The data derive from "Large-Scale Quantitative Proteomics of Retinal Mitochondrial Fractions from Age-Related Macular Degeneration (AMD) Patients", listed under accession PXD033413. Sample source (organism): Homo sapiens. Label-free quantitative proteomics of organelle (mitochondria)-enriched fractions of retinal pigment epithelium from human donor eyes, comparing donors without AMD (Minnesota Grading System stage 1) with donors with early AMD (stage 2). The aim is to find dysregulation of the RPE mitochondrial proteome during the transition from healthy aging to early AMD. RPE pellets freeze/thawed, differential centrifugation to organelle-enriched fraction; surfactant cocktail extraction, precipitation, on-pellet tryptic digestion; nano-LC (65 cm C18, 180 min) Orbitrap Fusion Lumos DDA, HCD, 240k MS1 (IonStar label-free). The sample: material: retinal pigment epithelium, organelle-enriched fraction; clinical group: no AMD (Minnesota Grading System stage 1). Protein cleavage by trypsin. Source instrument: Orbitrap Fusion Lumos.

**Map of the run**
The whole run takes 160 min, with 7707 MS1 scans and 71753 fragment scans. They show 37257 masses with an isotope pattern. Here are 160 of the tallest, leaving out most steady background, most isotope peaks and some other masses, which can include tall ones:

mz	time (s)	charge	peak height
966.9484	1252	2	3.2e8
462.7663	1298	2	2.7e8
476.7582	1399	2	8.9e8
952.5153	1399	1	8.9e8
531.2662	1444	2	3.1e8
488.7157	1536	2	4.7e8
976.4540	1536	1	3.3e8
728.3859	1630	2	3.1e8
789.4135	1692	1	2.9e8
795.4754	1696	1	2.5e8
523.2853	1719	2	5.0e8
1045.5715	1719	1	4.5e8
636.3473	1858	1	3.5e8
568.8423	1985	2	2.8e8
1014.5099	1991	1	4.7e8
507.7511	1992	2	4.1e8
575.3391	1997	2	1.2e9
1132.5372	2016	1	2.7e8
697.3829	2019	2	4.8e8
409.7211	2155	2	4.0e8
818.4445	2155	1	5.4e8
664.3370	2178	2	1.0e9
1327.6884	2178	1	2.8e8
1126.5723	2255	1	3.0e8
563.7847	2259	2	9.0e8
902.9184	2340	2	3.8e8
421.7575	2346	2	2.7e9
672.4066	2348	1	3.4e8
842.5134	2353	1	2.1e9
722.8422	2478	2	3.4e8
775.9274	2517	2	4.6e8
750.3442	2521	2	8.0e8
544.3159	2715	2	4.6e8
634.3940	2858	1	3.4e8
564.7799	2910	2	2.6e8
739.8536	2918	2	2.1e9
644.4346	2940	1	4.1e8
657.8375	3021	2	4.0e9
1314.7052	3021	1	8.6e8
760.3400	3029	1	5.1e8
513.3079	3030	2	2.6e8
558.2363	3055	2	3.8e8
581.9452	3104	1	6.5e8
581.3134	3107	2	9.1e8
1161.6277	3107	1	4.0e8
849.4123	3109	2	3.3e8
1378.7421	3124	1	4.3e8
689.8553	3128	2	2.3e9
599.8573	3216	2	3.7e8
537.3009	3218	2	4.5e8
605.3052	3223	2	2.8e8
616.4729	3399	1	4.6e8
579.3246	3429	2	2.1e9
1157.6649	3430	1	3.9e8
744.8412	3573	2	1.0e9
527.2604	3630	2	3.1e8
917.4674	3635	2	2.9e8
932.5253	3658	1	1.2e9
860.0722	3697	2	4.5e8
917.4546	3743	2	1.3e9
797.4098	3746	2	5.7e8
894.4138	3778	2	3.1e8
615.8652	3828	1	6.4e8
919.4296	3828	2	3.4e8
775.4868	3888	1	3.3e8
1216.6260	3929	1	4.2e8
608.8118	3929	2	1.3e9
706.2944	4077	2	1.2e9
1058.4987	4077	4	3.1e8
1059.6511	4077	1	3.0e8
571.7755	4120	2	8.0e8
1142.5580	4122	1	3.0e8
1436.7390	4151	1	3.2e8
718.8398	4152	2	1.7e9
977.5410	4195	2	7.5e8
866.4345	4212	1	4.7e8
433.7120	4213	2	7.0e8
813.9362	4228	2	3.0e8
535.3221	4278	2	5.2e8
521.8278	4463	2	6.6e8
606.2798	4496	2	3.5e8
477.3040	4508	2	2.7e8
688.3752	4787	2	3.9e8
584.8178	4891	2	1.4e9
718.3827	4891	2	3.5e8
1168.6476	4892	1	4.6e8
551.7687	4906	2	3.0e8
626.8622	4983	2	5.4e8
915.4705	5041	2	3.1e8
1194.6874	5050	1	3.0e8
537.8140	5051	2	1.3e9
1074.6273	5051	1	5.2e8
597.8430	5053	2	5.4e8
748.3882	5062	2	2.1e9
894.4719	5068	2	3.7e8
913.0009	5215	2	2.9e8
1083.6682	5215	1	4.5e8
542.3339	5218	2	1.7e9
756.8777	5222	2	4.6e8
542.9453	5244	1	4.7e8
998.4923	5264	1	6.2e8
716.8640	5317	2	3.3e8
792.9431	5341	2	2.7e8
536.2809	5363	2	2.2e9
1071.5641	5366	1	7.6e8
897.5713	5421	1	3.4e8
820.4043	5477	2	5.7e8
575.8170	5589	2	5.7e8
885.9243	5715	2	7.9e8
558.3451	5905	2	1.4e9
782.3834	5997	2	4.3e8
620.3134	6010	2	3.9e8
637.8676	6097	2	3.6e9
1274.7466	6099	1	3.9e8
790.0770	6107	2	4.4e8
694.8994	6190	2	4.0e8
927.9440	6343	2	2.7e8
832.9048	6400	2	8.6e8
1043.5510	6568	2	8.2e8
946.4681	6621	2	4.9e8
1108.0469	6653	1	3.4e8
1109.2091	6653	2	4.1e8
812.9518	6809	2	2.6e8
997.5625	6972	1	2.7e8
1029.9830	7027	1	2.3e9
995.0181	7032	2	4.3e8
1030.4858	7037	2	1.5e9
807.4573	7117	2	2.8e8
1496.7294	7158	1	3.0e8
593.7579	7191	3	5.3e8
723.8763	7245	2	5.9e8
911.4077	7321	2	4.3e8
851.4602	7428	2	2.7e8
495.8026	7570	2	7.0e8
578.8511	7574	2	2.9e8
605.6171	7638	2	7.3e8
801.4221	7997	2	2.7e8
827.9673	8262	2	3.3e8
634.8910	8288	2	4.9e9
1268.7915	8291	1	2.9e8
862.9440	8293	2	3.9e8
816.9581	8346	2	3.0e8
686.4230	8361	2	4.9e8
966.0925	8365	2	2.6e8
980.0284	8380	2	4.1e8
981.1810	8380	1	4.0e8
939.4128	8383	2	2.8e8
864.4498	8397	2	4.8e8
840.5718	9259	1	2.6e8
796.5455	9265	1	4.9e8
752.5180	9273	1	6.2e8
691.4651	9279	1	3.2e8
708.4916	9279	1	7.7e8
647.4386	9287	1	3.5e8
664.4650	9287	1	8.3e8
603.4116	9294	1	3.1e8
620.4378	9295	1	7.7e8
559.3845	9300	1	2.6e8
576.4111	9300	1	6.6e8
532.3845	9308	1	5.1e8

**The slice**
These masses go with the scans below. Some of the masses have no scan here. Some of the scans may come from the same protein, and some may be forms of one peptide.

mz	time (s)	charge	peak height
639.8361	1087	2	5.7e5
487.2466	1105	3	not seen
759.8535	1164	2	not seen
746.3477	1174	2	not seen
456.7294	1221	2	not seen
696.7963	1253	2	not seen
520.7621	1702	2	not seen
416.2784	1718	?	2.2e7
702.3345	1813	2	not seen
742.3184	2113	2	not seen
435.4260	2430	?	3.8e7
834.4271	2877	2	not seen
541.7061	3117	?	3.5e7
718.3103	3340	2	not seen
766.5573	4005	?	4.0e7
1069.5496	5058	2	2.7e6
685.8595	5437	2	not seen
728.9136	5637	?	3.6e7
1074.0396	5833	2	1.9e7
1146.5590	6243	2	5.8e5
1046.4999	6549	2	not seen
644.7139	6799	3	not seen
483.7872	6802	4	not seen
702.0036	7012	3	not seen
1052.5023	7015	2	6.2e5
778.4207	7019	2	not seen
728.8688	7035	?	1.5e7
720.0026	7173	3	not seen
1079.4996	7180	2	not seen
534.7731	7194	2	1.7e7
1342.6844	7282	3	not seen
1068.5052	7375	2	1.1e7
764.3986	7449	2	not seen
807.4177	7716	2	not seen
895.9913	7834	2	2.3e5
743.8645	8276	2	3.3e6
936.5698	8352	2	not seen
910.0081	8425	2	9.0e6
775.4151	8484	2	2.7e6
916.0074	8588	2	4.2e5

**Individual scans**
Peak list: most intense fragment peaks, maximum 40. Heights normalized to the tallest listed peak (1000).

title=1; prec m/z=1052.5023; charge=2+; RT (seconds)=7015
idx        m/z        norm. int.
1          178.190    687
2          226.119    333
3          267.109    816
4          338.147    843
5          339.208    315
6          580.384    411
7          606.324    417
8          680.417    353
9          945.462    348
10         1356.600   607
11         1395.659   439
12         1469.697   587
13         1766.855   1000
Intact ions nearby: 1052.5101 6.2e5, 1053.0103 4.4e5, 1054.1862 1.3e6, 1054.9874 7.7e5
Putative IDs:
#1 EHAPSIIFMDEIDSIGSSR (prob. 90%)
Ions assigned: 267.109 b2, 338.147 b3, 606.324 y6, 945.462 y9-H2O, 1356.600 y12, 1469.697 y13, 1766.855 y16

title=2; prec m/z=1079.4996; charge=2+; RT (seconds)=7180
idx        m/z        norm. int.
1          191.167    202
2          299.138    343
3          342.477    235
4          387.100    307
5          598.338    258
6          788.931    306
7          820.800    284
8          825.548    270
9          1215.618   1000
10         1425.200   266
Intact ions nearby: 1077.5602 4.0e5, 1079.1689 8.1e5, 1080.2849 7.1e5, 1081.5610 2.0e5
Putative IDs:
#1 YYEC(cam)DVLPFMEIGSVAHK (prob. 60%)
#2 anything else (prob. 40%)
Ions assigned: 299.138 a2, 598.338 y6, 1215.618 y11

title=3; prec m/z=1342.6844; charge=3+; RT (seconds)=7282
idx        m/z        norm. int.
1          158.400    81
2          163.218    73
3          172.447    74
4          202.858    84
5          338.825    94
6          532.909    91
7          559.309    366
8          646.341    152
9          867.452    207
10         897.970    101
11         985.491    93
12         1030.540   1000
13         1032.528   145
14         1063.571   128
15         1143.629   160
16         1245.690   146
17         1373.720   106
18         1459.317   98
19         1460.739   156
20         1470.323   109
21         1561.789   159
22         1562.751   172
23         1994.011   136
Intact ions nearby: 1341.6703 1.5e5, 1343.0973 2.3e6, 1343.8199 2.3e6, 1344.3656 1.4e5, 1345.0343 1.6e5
Putative IDs:
#1 SKPSEPIQPVNTWEISSLPSSTVTSETLPSSLSPSVEK (prob. 90%)
Ions assigned: 559.309 y5, 646.341 y6, 867.452 b8, 1030.540 y10, 1063.571 b10, 1143.629 y11, 1373.720 y13, 1460.739 y14, 1561.789 y15, 1994.011 b18

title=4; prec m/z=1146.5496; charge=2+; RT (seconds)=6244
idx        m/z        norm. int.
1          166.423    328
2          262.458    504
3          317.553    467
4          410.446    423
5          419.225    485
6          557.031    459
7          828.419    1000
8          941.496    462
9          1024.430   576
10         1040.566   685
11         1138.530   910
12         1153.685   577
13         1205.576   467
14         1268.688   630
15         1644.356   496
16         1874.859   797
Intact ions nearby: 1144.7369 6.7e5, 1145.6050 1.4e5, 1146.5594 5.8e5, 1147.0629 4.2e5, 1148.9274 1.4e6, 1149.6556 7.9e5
Putative IDs:
#1 RISAEGVDIVLDC(cam)LC(cam)GDNTGK (prob. 90%)
Ions assigned: 419.225 y4, 828.419 b8, 941.496 b9, 1024.430 y9, 1040.566 b10, 1268.688 b12

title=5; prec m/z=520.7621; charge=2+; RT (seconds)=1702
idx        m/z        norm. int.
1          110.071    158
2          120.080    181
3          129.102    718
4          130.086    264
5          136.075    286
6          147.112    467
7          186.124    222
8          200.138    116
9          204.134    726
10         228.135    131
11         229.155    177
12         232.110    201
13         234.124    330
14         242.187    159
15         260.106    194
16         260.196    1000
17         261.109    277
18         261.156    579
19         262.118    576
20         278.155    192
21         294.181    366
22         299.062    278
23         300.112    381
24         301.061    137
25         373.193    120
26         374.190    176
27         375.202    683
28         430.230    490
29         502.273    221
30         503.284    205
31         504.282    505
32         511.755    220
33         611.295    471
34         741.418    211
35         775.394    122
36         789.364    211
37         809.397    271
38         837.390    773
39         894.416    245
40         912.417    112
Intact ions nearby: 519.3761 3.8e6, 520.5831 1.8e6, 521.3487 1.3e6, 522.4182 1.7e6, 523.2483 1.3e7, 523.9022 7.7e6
Putative IDs:
#1 C(pyrocam)RPLTPEGK (prob. 70%)
#2 anything else (prob. 30%)
Ions assigned: 129.102 y1-H2O, 130.086 y1-NH3, 147.112 y1, 186.124 y2-H2O, 204.134 y2, 300.112 b2, 430.230 y4, 511.755 p-H2O^2, 611.295 b5, 741.418 y7, 809.397 a7, 837.390 b7, 894.416 b8

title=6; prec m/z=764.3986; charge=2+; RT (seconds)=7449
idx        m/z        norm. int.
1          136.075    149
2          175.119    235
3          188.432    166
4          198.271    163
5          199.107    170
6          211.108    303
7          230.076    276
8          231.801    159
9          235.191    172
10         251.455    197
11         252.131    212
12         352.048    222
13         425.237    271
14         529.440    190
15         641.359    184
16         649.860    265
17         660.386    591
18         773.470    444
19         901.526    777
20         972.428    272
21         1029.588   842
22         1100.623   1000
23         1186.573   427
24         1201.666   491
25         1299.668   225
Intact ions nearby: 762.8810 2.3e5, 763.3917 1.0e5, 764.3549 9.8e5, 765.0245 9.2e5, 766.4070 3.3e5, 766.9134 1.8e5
Putative IDs:
#1 DNPTAQQIMQLLR (prob. 99%)
Ions assigned: 175.119 y1, 199.107 int(PT), 230.076 b2, 641.359 y11-NH3^2, 649.860 y11^2, 660.386 y5, 773.470 y6, 901.526 y7, 1029.588 y8, 1100.623 y9, 1201.666 y10

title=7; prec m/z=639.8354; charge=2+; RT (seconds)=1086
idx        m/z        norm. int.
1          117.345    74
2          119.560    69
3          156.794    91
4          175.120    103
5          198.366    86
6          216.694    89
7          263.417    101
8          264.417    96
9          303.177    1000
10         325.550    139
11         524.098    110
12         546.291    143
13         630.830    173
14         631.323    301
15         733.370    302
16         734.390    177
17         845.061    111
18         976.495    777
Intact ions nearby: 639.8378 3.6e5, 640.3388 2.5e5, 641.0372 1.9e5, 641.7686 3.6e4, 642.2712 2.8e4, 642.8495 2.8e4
Putative IDs:
#1 RHIGPGDKDQR (prob. 90%)
Ions assigned: 175.120 y1, 303.177 y2, 546.291 y4, 630.830 p-H2O^2, 631.323 p-NH3^2, 733.370 b7, 976.495 b9

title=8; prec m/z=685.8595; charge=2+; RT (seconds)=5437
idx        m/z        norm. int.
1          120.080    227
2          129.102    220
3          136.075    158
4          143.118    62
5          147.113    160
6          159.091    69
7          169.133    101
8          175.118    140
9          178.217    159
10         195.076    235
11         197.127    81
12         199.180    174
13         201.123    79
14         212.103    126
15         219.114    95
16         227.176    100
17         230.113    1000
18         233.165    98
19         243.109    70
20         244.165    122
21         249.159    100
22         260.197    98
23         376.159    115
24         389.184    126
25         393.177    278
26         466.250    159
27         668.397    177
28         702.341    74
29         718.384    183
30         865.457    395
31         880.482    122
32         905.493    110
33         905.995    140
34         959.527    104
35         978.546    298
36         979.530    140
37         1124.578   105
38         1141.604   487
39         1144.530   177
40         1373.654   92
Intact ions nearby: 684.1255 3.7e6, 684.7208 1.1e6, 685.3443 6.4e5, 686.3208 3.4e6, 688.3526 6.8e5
Putative IDs:
#1 TQYIFNNMVLK (prob. 99%)
Ions assigned: 120.080 imm. F, 129.102 y1-H2O, 136.075 imm. Y, 147.113 y1, 212.103 b2-H2O, 230.113 b2, 260.197 y2, 376.159 int(FNN), 393.177 b3, 718.384 y6, 865.457 y7, 978.546 y8, 1124.578 y9-NH3, 1141.604 y9

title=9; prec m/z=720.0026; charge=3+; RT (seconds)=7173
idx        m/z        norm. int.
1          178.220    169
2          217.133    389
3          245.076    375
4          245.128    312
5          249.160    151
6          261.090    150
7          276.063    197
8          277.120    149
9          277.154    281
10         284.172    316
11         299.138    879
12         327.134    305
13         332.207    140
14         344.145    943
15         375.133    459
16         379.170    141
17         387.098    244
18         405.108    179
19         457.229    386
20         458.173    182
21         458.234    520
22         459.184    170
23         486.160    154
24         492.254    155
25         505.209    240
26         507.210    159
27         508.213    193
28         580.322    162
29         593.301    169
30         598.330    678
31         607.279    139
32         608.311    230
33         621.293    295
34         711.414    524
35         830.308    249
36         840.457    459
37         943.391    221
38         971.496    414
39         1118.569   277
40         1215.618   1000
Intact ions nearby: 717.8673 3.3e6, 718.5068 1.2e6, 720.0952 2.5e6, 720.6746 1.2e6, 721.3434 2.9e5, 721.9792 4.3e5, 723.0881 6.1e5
Putative IDs:
#1 YYEC(cam)DVLPFMEIGSVAHK (prob. 99%)
Ions assigned: 217.133 int(PF-CO), 245.128 int(PF), 261.090 int(ME), 276.063 int(C(cam)D), 284.172 y2, 299.138 a2, 327.134 b2, 375.133 int(C(cam)DV), 387.098 int(EC(cam)D-H2O), 405.108 int(EC(cam)D), 505.209 int(PFME), 580.322 y6-H2O, 598.330 y6, 608.311 y11^2, 711.414 y7, 830.308 b6, 840.457 y8, 943.391 b7, 971.496 y9, 1118.569 y10, 1215.618 y11

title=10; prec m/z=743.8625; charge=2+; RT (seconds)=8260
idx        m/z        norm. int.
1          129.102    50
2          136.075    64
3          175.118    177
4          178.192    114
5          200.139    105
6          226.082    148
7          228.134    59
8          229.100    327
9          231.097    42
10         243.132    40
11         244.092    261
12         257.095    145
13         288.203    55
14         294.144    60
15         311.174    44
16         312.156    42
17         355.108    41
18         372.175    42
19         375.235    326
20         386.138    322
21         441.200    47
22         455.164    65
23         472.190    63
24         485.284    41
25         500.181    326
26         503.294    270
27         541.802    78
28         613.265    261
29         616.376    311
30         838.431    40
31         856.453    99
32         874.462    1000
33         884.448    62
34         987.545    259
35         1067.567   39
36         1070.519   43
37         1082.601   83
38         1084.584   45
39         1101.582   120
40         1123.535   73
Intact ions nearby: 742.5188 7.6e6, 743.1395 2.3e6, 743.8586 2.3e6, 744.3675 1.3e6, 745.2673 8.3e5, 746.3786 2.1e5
Putative IDs:
#1 C(pyrocam)IENLEELQSLR (prob. 75%)
#2 anything else (prob. 25%)
Ions assigned: 175.118 y1, 200.139 int(NL-CO), 226.082 int(EN-H2O), 228.134 int(NL), 229.100 a2, 243.132 int(IE), 244.092 int(EN), 257.095 b2, 288.203 y2, 372.175 int(LEE), 375.235 y3, 386.138 b3, 485.284 y4-H2O, 500.181 b4, 503.294 y4, 613.265 b5, 616.376 y5, 856.453 y7-H2O, 874.462 y7, 987.545 y8, 1101.582 y9

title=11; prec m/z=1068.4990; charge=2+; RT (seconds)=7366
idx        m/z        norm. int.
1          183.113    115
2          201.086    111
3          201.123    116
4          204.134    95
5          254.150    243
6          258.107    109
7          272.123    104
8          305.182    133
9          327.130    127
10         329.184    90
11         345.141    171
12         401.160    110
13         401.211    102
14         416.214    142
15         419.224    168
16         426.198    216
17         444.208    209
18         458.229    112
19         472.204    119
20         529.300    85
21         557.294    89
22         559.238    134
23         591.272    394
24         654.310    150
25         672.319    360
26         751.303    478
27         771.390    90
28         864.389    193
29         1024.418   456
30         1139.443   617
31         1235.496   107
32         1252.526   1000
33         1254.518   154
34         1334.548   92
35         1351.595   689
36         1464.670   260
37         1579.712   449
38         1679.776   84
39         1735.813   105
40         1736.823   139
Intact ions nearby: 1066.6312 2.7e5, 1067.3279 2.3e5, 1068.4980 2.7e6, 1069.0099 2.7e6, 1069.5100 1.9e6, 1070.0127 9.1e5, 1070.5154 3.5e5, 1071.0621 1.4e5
Against scan 4, the neutral mass is about 156.10 Da lighter. The peaks in common include that scan's y4 and y9. Shifted by that mass: that scan's b8 to 672.319 (b7 here).
Putative IDs:
#1 ISAEGVDIVLDC(cam)LC(cam)GDNTGK (prob. 99%)
Ions assigned: 183.113 b2-H2O, 201.086 int(AE), 201.123 b2, 204.134 y2, 254.150 b3-H2O, 258.107 int(AEG), 272.123 int(GVD), 305.182 y3, 345.141 int(SAEG), 401.211 y4-H2O, 419.224 y4, 458.229 b5, 529.300 a6, 557.294 b6, 591.272 y6, 654.310 b7-H2O, 672.319 b7, 751.303 y7, 864.389 y8, 1024.418 y9, 1139.443 y10, 1235.496 y11-NH3, 1252.526 y11, 1351.595 y12, 1464.670 y13, 1579.712 y14, 1735.813 y16, 1736.823 y16 isotope

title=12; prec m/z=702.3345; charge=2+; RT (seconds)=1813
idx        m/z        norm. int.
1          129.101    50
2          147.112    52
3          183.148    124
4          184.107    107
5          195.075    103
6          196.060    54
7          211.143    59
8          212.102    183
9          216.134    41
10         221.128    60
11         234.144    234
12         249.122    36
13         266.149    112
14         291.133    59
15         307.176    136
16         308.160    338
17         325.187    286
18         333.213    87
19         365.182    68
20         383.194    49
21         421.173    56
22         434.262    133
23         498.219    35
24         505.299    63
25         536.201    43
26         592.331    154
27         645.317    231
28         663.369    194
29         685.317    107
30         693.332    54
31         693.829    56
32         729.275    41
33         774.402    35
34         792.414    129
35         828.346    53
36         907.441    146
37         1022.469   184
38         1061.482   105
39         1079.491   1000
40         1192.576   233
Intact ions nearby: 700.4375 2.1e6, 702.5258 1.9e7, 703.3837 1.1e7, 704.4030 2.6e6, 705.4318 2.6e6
Putative IDs:
#1 NPLGDDEASATVSK (prob. 99%)
Ions assigned: 129.101 y1-H2O, 147.112 y1, 183.148 int(PL-CO), 184.107 a2, 195.075 b2-NH3, 211.143 int(PL), 212.102 b2, 216.134 y2-H2O, 234.144 y2, 307.176 b3-H2O, 308.160 b3-NH3, 325.187 b3, 333.213 y3, 365.182 b4-NH3, 383.194 int(PLGD), 434.262 y4, 498.219 int(PLGDD), 505.299 y5, 592.331 y6, 645.317 y13^2, 663.369 y7, 693.332 p-H2O^2, 693.829 p-NH3^2, 774.402 y8-H2O, 792.414 y8, 907.441 y9, 1022.469 y10, 1061.482 y11-H2O, 1079.491 y11, 1192.576 y12

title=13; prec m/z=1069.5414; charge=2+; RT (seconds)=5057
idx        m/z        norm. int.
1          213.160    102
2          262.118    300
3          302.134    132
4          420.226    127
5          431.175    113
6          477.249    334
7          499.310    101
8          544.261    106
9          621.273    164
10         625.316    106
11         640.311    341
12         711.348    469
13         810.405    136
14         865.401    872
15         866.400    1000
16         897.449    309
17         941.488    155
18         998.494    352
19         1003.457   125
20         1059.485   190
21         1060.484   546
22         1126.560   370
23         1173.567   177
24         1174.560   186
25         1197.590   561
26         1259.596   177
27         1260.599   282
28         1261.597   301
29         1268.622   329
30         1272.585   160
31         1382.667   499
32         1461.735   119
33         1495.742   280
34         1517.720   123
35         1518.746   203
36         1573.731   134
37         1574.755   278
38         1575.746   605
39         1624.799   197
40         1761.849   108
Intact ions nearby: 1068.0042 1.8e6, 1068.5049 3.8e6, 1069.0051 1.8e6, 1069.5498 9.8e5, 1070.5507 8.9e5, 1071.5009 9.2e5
Putative IDs:
#1 VLTAEELNAAQTSVAYGC(cam)IK (prob. 99%)
Ions assigned: 213.160 b2, 302.134 int(TAE), 420.226 y3, 431.175 int(TAEE), 477.249 y4, 625.316 b6-H2O, 640.311 y5, 711.348 y6, 810.405 y7, 897.449 y8, 941.488 b9, 998.494 y9, 1126.560 y10, 1197.590 y11, 1268.622 y12, 1382.667 y13, 1495.742 y14, 1624.799 y15

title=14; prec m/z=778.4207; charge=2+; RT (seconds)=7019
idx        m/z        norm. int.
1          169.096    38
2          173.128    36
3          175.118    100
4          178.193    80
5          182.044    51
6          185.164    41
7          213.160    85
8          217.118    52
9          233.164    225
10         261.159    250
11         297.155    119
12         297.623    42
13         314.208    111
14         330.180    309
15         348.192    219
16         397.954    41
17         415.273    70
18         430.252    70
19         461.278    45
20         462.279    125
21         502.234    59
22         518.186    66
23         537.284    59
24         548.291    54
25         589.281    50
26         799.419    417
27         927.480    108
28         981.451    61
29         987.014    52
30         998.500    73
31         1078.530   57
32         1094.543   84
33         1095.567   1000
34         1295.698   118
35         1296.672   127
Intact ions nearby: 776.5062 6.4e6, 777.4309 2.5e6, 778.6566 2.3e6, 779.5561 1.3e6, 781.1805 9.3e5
Putative IDs:
#1 LFSLPAQPLWNNR (prob. 99%)
Ions assigned: 169.096 int(PA), 175.118 y1, 233.164 a2, 261.159 b2, 297.155 int(PAQ), 330.180 b3-H2O, 348.192 b3, 461.278 b4, 548.291 y9^2, 589.281 y4, 799.419 y6, 927.480 y7, 998.500 y8, 1078.530 y9-NH3, 1095.567 y9, 1295.698 y11

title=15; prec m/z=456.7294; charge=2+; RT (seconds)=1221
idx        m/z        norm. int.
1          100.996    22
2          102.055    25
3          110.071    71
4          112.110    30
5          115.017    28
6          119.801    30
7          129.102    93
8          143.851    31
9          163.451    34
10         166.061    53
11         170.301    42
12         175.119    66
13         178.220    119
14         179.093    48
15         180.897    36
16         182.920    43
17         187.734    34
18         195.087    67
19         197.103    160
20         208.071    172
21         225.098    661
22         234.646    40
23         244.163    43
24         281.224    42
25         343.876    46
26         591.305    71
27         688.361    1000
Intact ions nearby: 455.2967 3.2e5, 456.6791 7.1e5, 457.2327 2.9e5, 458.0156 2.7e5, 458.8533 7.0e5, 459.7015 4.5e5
Putative IDs:
#1 HSSPITDR (prob. 65%)
#2 anything else (prob. 35%)
Ions assigned: 110.071 imm. H, 175.119 y1, 197.103 a2, 225.098 b2, 688.361 y6

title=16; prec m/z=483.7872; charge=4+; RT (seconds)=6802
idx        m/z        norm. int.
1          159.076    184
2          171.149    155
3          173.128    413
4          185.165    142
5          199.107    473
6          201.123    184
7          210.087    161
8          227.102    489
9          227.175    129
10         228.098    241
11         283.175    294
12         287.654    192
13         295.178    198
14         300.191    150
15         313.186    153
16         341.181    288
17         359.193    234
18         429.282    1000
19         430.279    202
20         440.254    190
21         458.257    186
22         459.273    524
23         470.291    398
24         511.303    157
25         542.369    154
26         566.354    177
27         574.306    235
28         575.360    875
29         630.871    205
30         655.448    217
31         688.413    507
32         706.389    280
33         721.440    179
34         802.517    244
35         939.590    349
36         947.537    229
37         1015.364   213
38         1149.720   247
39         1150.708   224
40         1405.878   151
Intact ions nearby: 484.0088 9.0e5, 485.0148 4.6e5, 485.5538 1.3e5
Putative IDs:
#1 GTSIVVPEPLHFLLPGKK (prob. 99%)
Ions assigned: 159.076 b2, 173.128 int(SI-CO), 199.107 int(PE-CO), 201.123 int(SI), 227.102 int(PE), 227.175 int(LL), 228.098 b3-H2O, 283.175 int(PGK), 300.191 int(SIV), 341.181 b4-H2O, 359.193 b4, 429.282 y4, 440.254 b5-H2O, 458.257 b5, 459.273 y12^3, 470.291 y8^2, 511.303 int(LHFL), 542.369 y5, 575.360 y10^2, 630.871 y11-H2O^2, 655.448 y6, 688.413 y12^2, 721.440 int(PLHFLL), 802.517 y7, 939.590 y8, 1149.720 y10

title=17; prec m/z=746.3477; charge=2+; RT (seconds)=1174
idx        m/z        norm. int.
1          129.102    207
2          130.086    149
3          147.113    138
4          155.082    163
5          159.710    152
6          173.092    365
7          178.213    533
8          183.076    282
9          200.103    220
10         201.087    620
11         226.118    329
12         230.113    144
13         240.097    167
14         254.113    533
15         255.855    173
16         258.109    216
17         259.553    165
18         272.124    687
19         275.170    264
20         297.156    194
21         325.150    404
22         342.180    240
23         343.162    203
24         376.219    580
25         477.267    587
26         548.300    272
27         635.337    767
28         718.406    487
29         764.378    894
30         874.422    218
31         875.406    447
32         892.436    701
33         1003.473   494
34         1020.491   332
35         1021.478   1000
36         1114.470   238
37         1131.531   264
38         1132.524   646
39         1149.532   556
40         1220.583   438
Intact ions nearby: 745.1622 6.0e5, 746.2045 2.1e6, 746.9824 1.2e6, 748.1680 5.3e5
Putative IDs:
#1 EAAAQ(deam)QQESATTQK (prob. 50%)
#2 EAAAQQ(deam)QESATTQK (prob. 50%)
Localization is not certain.
Ions assigned under the best match: 129.102 y1-H2O, 130.086 y1-NH3, 147.113 y1, 173.092 a2, 183.076 b2-H2O, 201.087 b2, 230.113 int(TQ), 254.113 b3-H2O, 258.109 int(Q(deam)Q), 272.124 b3, 275.170 y2, 325.150 b4-H2O, 343.162 b4, 376.219 y3, 477.267 y4, 548.300 y5, 635.337 y6, 764.378 y7, 874.422 y8-H2O, 875.406 y8-NH3, 892.436 y8, 1003.473 y9-NH3, 1020.491 y9, 1131.531 y10-H2O, 1132.524 y10-NH3, 1149.532 y10, 1220.583 y11

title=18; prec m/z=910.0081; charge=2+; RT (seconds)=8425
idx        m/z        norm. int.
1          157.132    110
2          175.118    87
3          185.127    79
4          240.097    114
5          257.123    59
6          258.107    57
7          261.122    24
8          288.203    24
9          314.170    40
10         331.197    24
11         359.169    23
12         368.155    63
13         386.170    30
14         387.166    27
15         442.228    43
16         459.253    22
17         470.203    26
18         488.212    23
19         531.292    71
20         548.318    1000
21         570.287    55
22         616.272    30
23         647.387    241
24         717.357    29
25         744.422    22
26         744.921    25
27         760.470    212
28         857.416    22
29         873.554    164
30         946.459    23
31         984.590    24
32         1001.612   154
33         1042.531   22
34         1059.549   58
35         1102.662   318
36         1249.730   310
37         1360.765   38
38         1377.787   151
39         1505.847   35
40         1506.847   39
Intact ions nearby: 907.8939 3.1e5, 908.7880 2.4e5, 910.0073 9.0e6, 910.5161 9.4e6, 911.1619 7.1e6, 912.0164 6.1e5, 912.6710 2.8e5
Putative IDs:
#1 ALEQQFTQLLVPYLR (prob. 99%)
Ions assigned: 157.132 a2, 175.118 y1, 185.127 b2, 240.097 int(EQ-H2O), 257.123 int(QQ), 258.107 int(EQ), 261.122 int(PY), 288.203 y2, 314.170 b3, 368.155 int(EQQ-H2O), 386.170 int(EQQ), 442.228 b4, 531.292 y4-NH3, 548.318 y4, 570.287 b5, 647.387 y5, 717.357 b6, 744.422 y12-H2O^2, 744.921 y12-H2O^2 isotope, 760.470 y6, 873.554 y7, 946.459 b8, 984.590 y8-NH3, 1001.612 y8, 1059.549 b9, 1102.662 y9, 1249.730 y10, 1360.765 y11-NH3, 1377.787 y11, 1505.847 y12, 1506.847 y12 isotope

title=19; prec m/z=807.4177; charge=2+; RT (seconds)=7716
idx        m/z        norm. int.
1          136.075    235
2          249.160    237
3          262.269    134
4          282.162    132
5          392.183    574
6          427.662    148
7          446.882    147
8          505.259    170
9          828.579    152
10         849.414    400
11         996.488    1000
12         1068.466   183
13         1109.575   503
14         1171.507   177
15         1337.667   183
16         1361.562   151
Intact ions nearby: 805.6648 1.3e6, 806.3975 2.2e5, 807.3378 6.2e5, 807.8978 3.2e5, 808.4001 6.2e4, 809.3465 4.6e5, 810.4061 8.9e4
Putative IDs:
#1 LYDLLFTNSPFQR (prob. 90%)
Ions assigned: 136.075 imm. Y, 249.160 a2, 392.183 b3, 505.259 b4, 849.414 y7, 996.488 y8, 1109.575 y9, 1337.667 y11

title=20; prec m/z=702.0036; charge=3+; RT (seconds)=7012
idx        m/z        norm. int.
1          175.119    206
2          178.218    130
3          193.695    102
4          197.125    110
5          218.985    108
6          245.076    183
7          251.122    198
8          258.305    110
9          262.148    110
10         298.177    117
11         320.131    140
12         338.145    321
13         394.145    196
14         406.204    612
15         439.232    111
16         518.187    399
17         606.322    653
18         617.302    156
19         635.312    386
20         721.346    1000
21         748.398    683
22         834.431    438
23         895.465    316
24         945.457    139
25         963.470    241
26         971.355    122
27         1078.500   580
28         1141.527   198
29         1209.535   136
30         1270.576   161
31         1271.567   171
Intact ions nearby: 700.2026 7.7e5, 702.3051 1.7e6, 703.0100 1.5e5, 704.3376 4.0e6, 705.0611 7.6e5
Putative IDs:
#1 EHAPSIIFMDEIDSIGSSR (prob. 98%)
Ions assigned: 175.119 y1, 245.076 int(DE), 262.148 y2, 298.177 int(PSI), 320.131 b3-H2O, 338.145 b3, 394.145 int(FMD), 406.204 y4, 439.232 b8-H2O^2, 606.322 y6, 617.302 b6-H2O, 635.312 b6, 721.346 y7, 748.398 b7, 834.431 y8, 895.465 b8, 945.457 y9-H2O, 963.470 y9, 1078.500 y10, 1141.527 b10, 1209.535 y11, 1270.576 b11

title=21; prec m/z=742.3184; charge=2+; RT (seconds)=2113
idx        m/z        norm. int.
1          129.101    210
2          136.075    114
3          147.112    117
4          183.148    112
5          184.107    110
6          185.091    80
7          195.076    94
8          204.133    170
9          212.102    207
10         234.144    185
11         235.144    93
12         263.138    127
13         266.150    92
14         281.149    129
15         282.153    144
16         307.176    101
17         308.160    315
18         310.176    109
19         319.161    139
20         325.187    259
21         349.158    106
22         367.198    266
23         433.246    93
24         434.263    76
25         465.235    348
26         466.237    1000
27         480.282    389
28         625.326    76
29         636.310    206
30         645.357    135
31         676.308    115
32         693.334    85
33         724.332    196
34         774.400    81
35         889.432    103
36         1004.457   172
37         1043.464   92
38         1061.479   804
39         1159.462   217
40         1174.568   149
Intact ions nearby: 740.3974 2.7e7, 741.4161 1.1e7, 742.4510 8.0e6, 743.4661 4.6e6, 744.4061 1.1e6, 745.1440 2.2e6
Compared with scan 12, the neutral mass is about 79.97 Da heavier. Recurring here: that scan's b2, b3, y1, y2 and y4. Moved by the same mass: scan 12's y11 to 1159.462.
Putative IDs:
#1 NPLGDDEAS(ph)ATVSK (prob. 90%)
Ions assigned: 129.101 y1-H2O, 147.112 y1, 184.107 a2, 195.076 b2-NH3, 212.102 b2, 234.144 y2, 307.176 b3-H2O, 308.160 b3-NH3, 325.187 b3, 434.263 y4, 636.310 y13-H3PO4^2, 645.357 y7-H3PO4, 693.334 p-H3PO4^2, 774.400 y8-H3PO4, 889.432 y9-H3PO4, 1004.457 y10-H3PO4, 1061.479 y11-H3PO4, 1159.462 y11, 1174.568 y12-H3PO4

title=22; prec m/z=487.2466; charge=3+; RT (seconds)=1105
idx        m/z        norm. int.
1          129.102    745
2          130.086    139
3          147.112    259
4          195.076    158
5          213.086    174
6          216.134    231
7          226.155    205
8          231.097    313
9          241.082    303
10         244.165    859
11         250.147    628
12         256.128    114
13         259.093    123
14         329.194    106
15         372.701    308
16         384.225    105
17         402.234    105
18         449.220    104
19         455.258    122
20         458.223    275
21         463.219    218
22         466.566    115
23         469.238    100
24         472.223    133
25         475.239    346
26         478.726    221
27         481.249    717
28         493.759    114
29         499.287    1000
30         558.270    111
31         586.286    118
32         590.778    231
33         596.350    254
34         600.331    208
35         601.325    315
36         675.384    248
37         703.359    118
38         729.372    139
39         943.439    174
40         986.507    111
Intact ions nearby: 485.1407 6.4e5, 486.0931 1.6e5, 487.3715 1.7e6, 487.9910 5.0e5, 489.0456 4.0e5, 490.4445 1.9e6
Putative IDs:
#1 EESKKEETPGTPK (prob. 99%)
Ions assigned: 129.102 y1-H2O, 130.086 y1-NH3, 147.112 y1, 216.134 int(SK), 226.155 y2-H2O, 231.097 a2, 241.082 b2-H2O, 244.165 y2, 250.147 y5^2, 256.128 int(TPG), 259.093 b2, 384.225 y4-H2O, 402.234 y4, 472.223 b8-H2O^2, 481.249 p-H2O^3, 493.759 y9^2, 499.287 y5, 558.270 b10^2, 600.331 y6, 601.325 y11^2, 729.372 y7, 943.439 b8-H2O, 986.507 y9

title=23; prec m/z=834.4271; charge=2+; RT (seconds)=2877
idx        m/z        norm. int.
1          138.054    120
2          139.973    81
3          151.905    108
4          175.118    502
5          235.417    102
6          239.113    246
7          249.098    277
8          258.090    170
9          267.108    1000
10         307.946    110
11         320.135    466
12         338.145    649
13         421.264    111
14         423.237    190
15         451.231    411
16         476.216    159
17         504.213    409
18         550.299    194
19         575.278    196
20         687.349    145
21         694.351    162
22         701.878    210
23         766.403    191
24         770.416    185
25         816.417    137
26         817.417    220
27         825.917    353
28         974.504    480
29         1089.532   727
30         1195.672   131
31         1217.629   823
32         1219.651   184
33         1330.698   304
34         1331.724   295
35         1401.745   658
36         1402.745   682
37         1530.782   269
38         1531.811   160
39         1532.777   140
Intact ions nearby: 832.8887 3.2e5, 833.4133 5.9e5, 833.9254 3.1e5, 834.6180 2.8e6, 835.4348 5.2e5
Putative IDs:
#1 HEAIKDSVTHLFDR (prob. 99%)
Ions assigned: 175.118 y1, 239.113 a2, 249.098 b2-H2O, 267.108 b2, 320.135 b3-H2O, 338.145 b3, 423.237 a4, 451.231 b4, 550.299 y4, 687.349 y5, 694.351 b6, 825.917 p-NH3^2, 974.504 y8, 1089.532 y9, 1217.629 y10, 1330.698 y11, 1401.745 y12, 1402.745 y12 isotope, 1530.782 y13

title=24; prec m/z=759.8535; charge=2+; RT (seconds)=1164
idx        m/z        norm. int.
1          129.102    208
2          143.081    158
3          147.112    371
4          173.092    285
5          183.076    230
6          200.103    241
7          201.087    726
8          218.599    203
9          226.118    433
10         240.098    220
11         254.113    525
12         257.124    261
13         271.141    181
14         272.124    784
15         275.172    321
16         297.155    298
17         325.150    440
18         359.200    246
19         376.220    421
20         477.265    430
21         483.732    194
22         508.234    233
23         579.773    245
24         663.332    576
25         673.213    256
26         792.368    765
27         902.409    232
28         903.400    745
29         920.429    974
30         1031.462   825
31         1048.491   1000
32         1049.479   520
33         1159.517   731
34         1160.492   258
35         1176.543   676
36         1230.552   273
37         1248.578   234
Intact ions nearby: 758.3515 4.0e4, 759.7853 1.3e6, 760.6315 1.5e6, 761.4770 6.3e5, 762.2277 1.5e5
Putative IDs:
#1 EAAAQQQES(fo)ATTQK (prob. 85%)
#2 anything else (prob. 15%)
Ions assigned: 129.102 y1-H2O, 143.081 int(AA), 147.112 y1, 173.092 a2, 183.076 b2-H2O, 200.103 int(AQ), 201.087 b2, 254.113 b3-H2O, 257.124 int(QQ), 271.141 int(AAQ), 272.124 b3, 275.172 y2, 325.150 b4-H2O, 376.220 y3, 477.265 y4, 579.773 y10-H2O^2, 663.332 y6, 792.368 y7, 902.409 y8-H2O, 903.400 y8-NH3, 920.429 y8, 1031.462 y9-NH3, 1048.491 y9, 1159.517 y10-NH3, 1176.543 y10, 1230.552 y11-NH3

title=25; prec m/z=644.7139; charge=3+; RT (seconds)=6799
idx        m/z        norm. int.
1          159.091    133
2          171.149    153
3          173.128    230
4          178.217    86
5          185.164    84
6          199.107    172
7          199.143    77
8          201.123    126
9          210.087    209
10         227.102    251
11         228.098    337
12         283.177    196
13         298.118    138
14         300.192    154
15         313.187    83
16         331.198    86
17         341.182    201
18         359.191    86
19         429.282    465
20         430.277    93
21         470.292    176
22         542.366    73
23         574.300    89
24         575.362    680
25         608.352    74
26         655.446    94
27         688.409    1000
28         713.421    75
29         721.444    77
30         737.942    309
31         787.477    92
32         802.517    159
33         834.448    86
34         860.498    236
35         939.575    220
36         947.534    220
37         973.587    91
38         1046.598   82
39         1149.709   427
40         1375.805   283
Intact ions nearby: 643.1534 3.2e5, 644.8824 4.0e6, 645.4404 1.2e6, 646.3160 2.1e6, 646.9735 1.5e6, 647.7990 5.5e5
The same neutral mass as scan 16, at another charge and at about the same time. The peaks in common include scan 16's y5, y6, y7, y8, y8^2, y10, y10^2 and y12^2.
Putative IDs:
#1 GTSIVVPEPLHFLLPGKK (prob. 99%)
Ions assigned: 171.149 int(VV-CO), 173.128 int(SI-CO), 199.107 int(PE-CO), 199.143 int(VV), 201.123 int(SI), 227.102 int(PE), 228.098 b3-H2O, 283.177 int(PGK), 300.192 int(SIV), 331.198 a4, 341.182 b4-H2O, 359.191 b4, 429.282 y4, 470.292 y8^2, 542.366 y5, 574.300 int(PEPLH), 575.362 y10^2, 608.352 int(PLHFL), 655.446 y6, 688.409 y12^2, 737.942 y13^2, 787.477 y14^2, 802.517 y7, 939.575 y8, 1149.709 y10, 1375.805 y12

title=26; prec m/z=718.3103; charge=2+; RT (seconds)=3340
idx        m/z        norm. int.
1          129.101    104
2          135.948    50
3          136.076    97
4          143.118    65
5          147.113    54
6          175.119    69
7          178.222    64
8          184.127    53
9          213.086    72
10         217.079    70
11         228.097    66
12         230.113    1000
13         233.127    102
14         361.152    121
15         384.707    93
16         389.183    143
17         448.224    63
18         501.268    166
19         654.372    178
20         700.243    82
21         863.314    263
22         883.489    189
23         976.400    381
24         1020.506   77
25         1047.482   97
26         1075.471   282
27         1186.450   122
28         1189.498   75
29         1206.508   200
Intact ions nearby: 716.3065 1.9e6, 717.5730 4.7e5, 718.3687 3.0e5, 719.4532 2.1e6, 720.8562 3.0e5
Putative IDs:
#1 SHGSESDYIVMPN (prob. 90%)
Ions assigned: 136.076 imm. Y, 213.086 y2-NH3, 230.113 y2, 361.152 y3, 863.314 b8, 976.400 b9, 1075.471 b10, 1206.508 b11

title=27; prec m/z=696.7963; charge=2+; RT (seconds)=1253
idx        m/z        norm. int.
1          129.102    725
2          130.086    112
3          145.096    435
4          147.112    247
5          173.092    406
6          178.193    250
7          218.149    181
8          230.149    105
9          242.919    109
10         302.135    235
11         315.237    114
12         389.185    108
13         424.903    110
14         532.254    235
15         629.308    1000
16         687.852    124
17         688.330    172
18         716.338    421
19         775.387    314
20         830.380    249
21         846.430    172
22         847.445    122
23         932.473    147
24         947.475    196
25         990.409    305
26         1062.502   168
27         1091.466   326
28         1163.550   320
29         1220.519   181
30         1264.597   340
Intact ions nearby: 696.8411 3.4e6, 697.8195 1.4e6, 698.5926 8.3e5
Putative IDs:
#1 TAETC(cam)NSPPC(cam)GAK (prob. 99%)
Ions assigned: 129.102 y1-H2O, 130.086 y1-NH3, 145.096 a2, 147.112 y1, 173.092 b2, 218.149 y2, 302.135 b3, 532.254 y5, 629.308 y6, 716.338 y7, 830.380 y8, 990.409 y9, 1091.466 y10

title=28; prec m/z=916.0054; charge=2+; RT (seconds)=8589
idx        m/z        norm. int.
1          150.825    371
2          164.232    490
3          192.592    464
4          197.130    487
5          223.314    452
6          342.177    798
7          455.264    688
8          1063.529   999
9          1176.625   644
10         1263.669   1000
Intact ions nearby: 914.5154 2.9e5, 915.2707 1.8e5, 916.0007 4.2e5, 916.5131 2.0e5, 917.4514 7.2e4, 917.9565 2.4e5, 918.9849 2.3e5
Putative IDs:
#1 GAAAAILSLGNVLNYLDR (prob. 60%)
#2 anything else (prob. 40%)
Ions assigned: 342.177 b5, 455.264 b6, 1176.625 y10, 1263.669 y11

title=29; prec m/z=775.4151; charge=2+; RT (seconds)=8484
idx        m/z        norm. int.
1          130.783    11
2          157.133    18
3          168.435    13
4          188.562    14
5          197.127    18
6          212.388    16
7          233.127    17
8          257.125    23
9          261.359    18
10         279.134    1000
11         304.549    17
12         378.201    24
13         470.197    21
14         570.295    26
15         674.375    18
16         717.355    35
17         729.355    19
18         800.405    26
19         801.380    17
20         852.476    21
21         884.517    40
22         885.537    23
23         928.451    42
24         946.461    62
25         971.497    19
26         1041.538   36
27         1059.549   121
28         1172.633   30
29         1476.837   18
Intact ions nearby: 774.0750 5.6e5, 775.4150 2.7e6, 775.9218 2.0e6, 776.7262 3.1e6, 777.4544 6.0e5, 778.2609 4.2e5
Compared with scan 18, this peptide measures about 269.19 Da lighter. The peaks in common include that scan's b5, b6, b8 and b9. Moved by the same mass: that scan's y4 to 279.134 (y2 here), y5 to 378.201 (y3 here).
Putative IDs:
#1 ALEQQFTQLLVPY (prob. 99%)
Ions assigned: 157.133 a2, 197.127 int(VP), 257.125 int(QQ), 279.134 y2, 378.201 y3, 570.295 b5, 717.355 b6, 800.405 b7-H2O, 801.380 b7-NH3, 928.451 b8-H2O, 946.461 b8, 1041.538 b9-H2O, 1059.549 b9, 1172.633 b10

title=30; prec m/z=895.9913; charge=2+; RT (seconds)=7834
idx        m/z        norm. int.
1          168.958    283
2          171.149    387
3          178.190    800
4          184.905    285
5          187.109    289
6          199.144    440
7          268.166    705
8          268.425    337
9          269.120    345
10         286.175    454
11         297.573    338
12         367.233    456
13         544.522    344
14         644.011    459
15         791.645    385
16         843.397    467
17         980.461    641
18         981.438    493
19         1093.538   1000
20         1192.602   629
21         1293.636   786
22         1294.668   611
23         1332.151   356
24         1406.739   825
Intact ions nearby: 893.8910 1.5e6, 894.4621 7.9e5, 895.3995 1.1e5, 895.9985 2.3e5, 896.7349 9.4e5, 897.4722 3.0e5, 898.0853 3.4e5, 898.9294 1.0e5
Putative IDs:
#1 VVSVLTVLHQDWLN(-nh3)GK (prob. 40%)
#2 VVSVLTVLHQ(-nh3)DWLNGK (prob. 25%)
#3 anything else (prob. 35%)
Localization is not certain.
Ions assigned under the best match: 171.149 a2, 187.109 y2-NH3, 199.144 b2, 268.166 b3-H2O, 286.175 b3, 367.233 b4-H2O, 843.397 y7, 980.461 y8, 1093.538 y9, 1192.602 y10, 1406.739 y12

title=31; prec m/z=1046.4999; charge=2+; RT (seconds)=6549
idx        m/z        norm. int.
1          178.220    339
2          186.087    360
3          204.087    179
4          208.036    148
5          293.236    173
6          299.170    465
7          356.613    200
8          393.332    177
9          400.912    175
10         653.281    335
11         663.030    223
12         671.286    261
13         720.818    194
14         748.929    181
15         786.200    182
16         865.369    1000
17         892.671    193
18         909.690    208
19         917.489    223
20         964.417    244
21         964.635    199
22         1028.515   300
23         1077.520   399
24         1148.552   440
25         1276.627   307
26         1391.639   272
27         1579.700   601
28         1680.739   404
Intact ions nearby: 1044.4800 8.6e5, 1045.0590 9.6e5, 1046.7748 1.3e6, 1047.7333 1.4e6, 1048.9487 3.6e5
Putative IDs:
#1 GQLITGMDQALVGMC(cam)VNER (prob. 99%)
Ions assigned: 186.087 b2, 299.170 b3, 865.369 y7, 964.417 y8, 1077.520 y9, 1148.552 y10, 1276.627 y11, 1391.639 y12, 1579.700 y14, 1680.739 y15

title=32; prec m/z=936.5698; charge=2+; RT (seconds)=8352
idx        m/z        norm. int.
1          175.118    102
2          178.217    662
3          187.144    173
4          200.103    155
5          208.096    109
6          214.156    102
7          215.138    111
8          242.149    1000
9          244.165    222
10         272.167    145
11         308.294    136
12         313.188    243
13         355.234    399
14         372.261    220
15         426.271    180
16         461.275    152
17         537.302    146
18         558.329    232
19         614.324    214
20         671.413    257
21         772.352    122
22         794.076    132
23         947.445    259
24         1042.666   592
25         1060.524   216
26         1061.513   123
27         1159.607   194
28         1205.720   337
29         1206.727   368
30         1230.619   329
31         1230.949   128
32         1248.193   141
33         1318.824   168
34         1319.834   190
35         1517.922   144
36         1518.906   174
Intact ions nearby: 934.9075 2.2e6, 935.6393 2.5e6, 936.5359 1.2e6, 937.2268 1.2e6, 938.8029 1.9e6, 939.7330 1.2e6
Putative IDs:
#1 LQIAQLYPISIFIKPK (prob. 99%)
Ions assigned: 200.103 int(AQ), 214.156 a2, 242.149 b2, 244.165 y2, 313.188 int(QIA), 355.234 b3, 372.261 y3, 426.271 b4, 461.275 int(ISIF), 537.302 b5-NH3, 558.329 int(PISIF), 671.413 int(PISIFI), 1042.666 y9, 1205.720 y10, 1206.727 y10 isotope, 1318.824 y11, 1319.834 y11 isotope, 1517.922 y13

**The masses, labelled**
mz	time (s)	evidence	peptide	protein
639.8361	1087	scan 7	RHIGPGDKDQR	GLDC
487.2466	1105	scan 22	EESKKEETPGTPK	SEC62
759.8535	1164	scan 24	EAAAQQQES(fo)ATTQK	RHO
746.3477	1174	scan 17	EAAAQ(deam)QQESATTQK (site uncertain)	RHO
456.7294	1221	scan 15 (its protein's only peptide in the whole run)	HSSPITDR (uncertain)	DRP2, if the peptide is right (rests on one peptide)
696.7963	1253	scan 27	TAETC(cam)NSPPC(cam)GAK	SPNS2
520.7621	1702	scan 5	C(pyrocam)RPLTPEGK (uncertain)	NPC1, if the peptide is right
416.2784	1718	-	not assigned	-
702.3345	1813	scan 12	NPLGDDEASATVSK	RHO
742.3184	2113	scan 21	NPLGDDEAS(ph)ATVSK	RHO
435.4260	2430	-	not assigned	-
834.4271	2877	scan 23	HEAIKDSVTHLFDR	VAT1L
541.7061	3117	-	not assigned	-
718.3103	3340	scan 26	SHGSESDYIVMPN	SCARB1
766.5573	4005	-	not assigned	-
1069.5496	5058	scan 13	VLTAEELNAAQTSVAYGC(cam)IK	RARS1
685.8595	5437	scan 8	TQYIFNNMVLK	MAN2A1
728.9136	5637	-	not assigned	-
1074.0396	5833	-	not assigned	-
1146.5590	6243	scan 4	RISAEGVDIVLDC(cam)LC(cam)GDNTGK	VAT1L
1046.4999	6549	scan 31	GQLITGMDQALVGMC(cam)VNER	FKBP9
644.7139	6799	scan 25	GTSIVVPEPLHFLLPGKK	UFSP2
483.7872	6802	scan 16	GTSIVVPEPLHFLLPGKK	UFSP2
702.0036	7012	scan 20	EHAPSIIFMDEIDSIGSSR	PSMC5
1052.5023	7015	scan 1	EHAPSIIFMDEIDSIGSSR	PSMC5
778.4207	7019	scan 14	LFSLPAQPLWNNR	RAD21
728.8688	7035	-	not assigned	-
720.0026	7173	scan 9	YYEC(cam)DVLPFMEIGSVAHK	WLS
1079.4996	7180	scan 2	YYEC(cam)DVLPFMEIGSVAHK (uncertain)	WLS, if the peptide is right
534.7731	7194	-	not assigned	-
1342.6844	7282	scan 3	SKPSEPIQPVNTWEISSLPSSTVTSETLPSSLSPSVEK	DLG1
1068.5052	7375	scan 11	ISAEGVDIVLDC(cam)LC(cam)GDNTGK	VAT1L
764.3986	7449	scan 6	DNPTAQQIMQLLR	GOLGA2
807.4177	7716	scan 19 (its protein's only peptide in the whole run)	LYDLLFTNSPFQR	GRAMD1B (rests on one peptide)
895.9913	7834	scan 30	VVSVLTVLHQDWLN(-nh3)GK (only a guess)	Immunoglobulin gamma-1 heavy chain (P0DOX5) (or a close relative), if the peptide is right
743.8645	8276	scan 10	C(pyrocam)IENLEELQSLR (uncertain)	PPP1R7, if the peptide is right
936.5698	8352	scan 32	LQIAQLYPISIFIKPK	DLG1
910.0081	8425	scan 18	ALEQQFTQLLVPYLR	IMPG1
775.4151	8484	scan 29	ALEQQFTQLLVPY	IMPG1
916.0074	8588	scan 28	GAAAAILSLGNVLNYLDR (uncertain)	SPNS2, if the peptide is right

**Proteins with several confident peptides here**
- Scans 3 and 32: 2 peptides of Disks large homolog 1 (DLG1, Q12959). These scans cover residues 70-107 and 818-833 of its 904 residues.
- Scans 4, 11 and 23: 3 peptides of Synaptic vesicle membrane protein VAT-1 homolog-like (VAT1L, Q9HCJ6). These scans cover residues 218-231 and 241-261 of its 419 residues.
- Scans 12, 17, 21 and 24: 2 peptides of Rhodopsin (RHO, P08100). These scans cover residues 232-245 and 326-339 of its 348 residues.
- Scans 18 and 29: 2 peptides of Interphotoreceptor matrix proteoglycan 1 (IMPG1, Q17R60). These scans cover residues 600-614 of its 797 residues.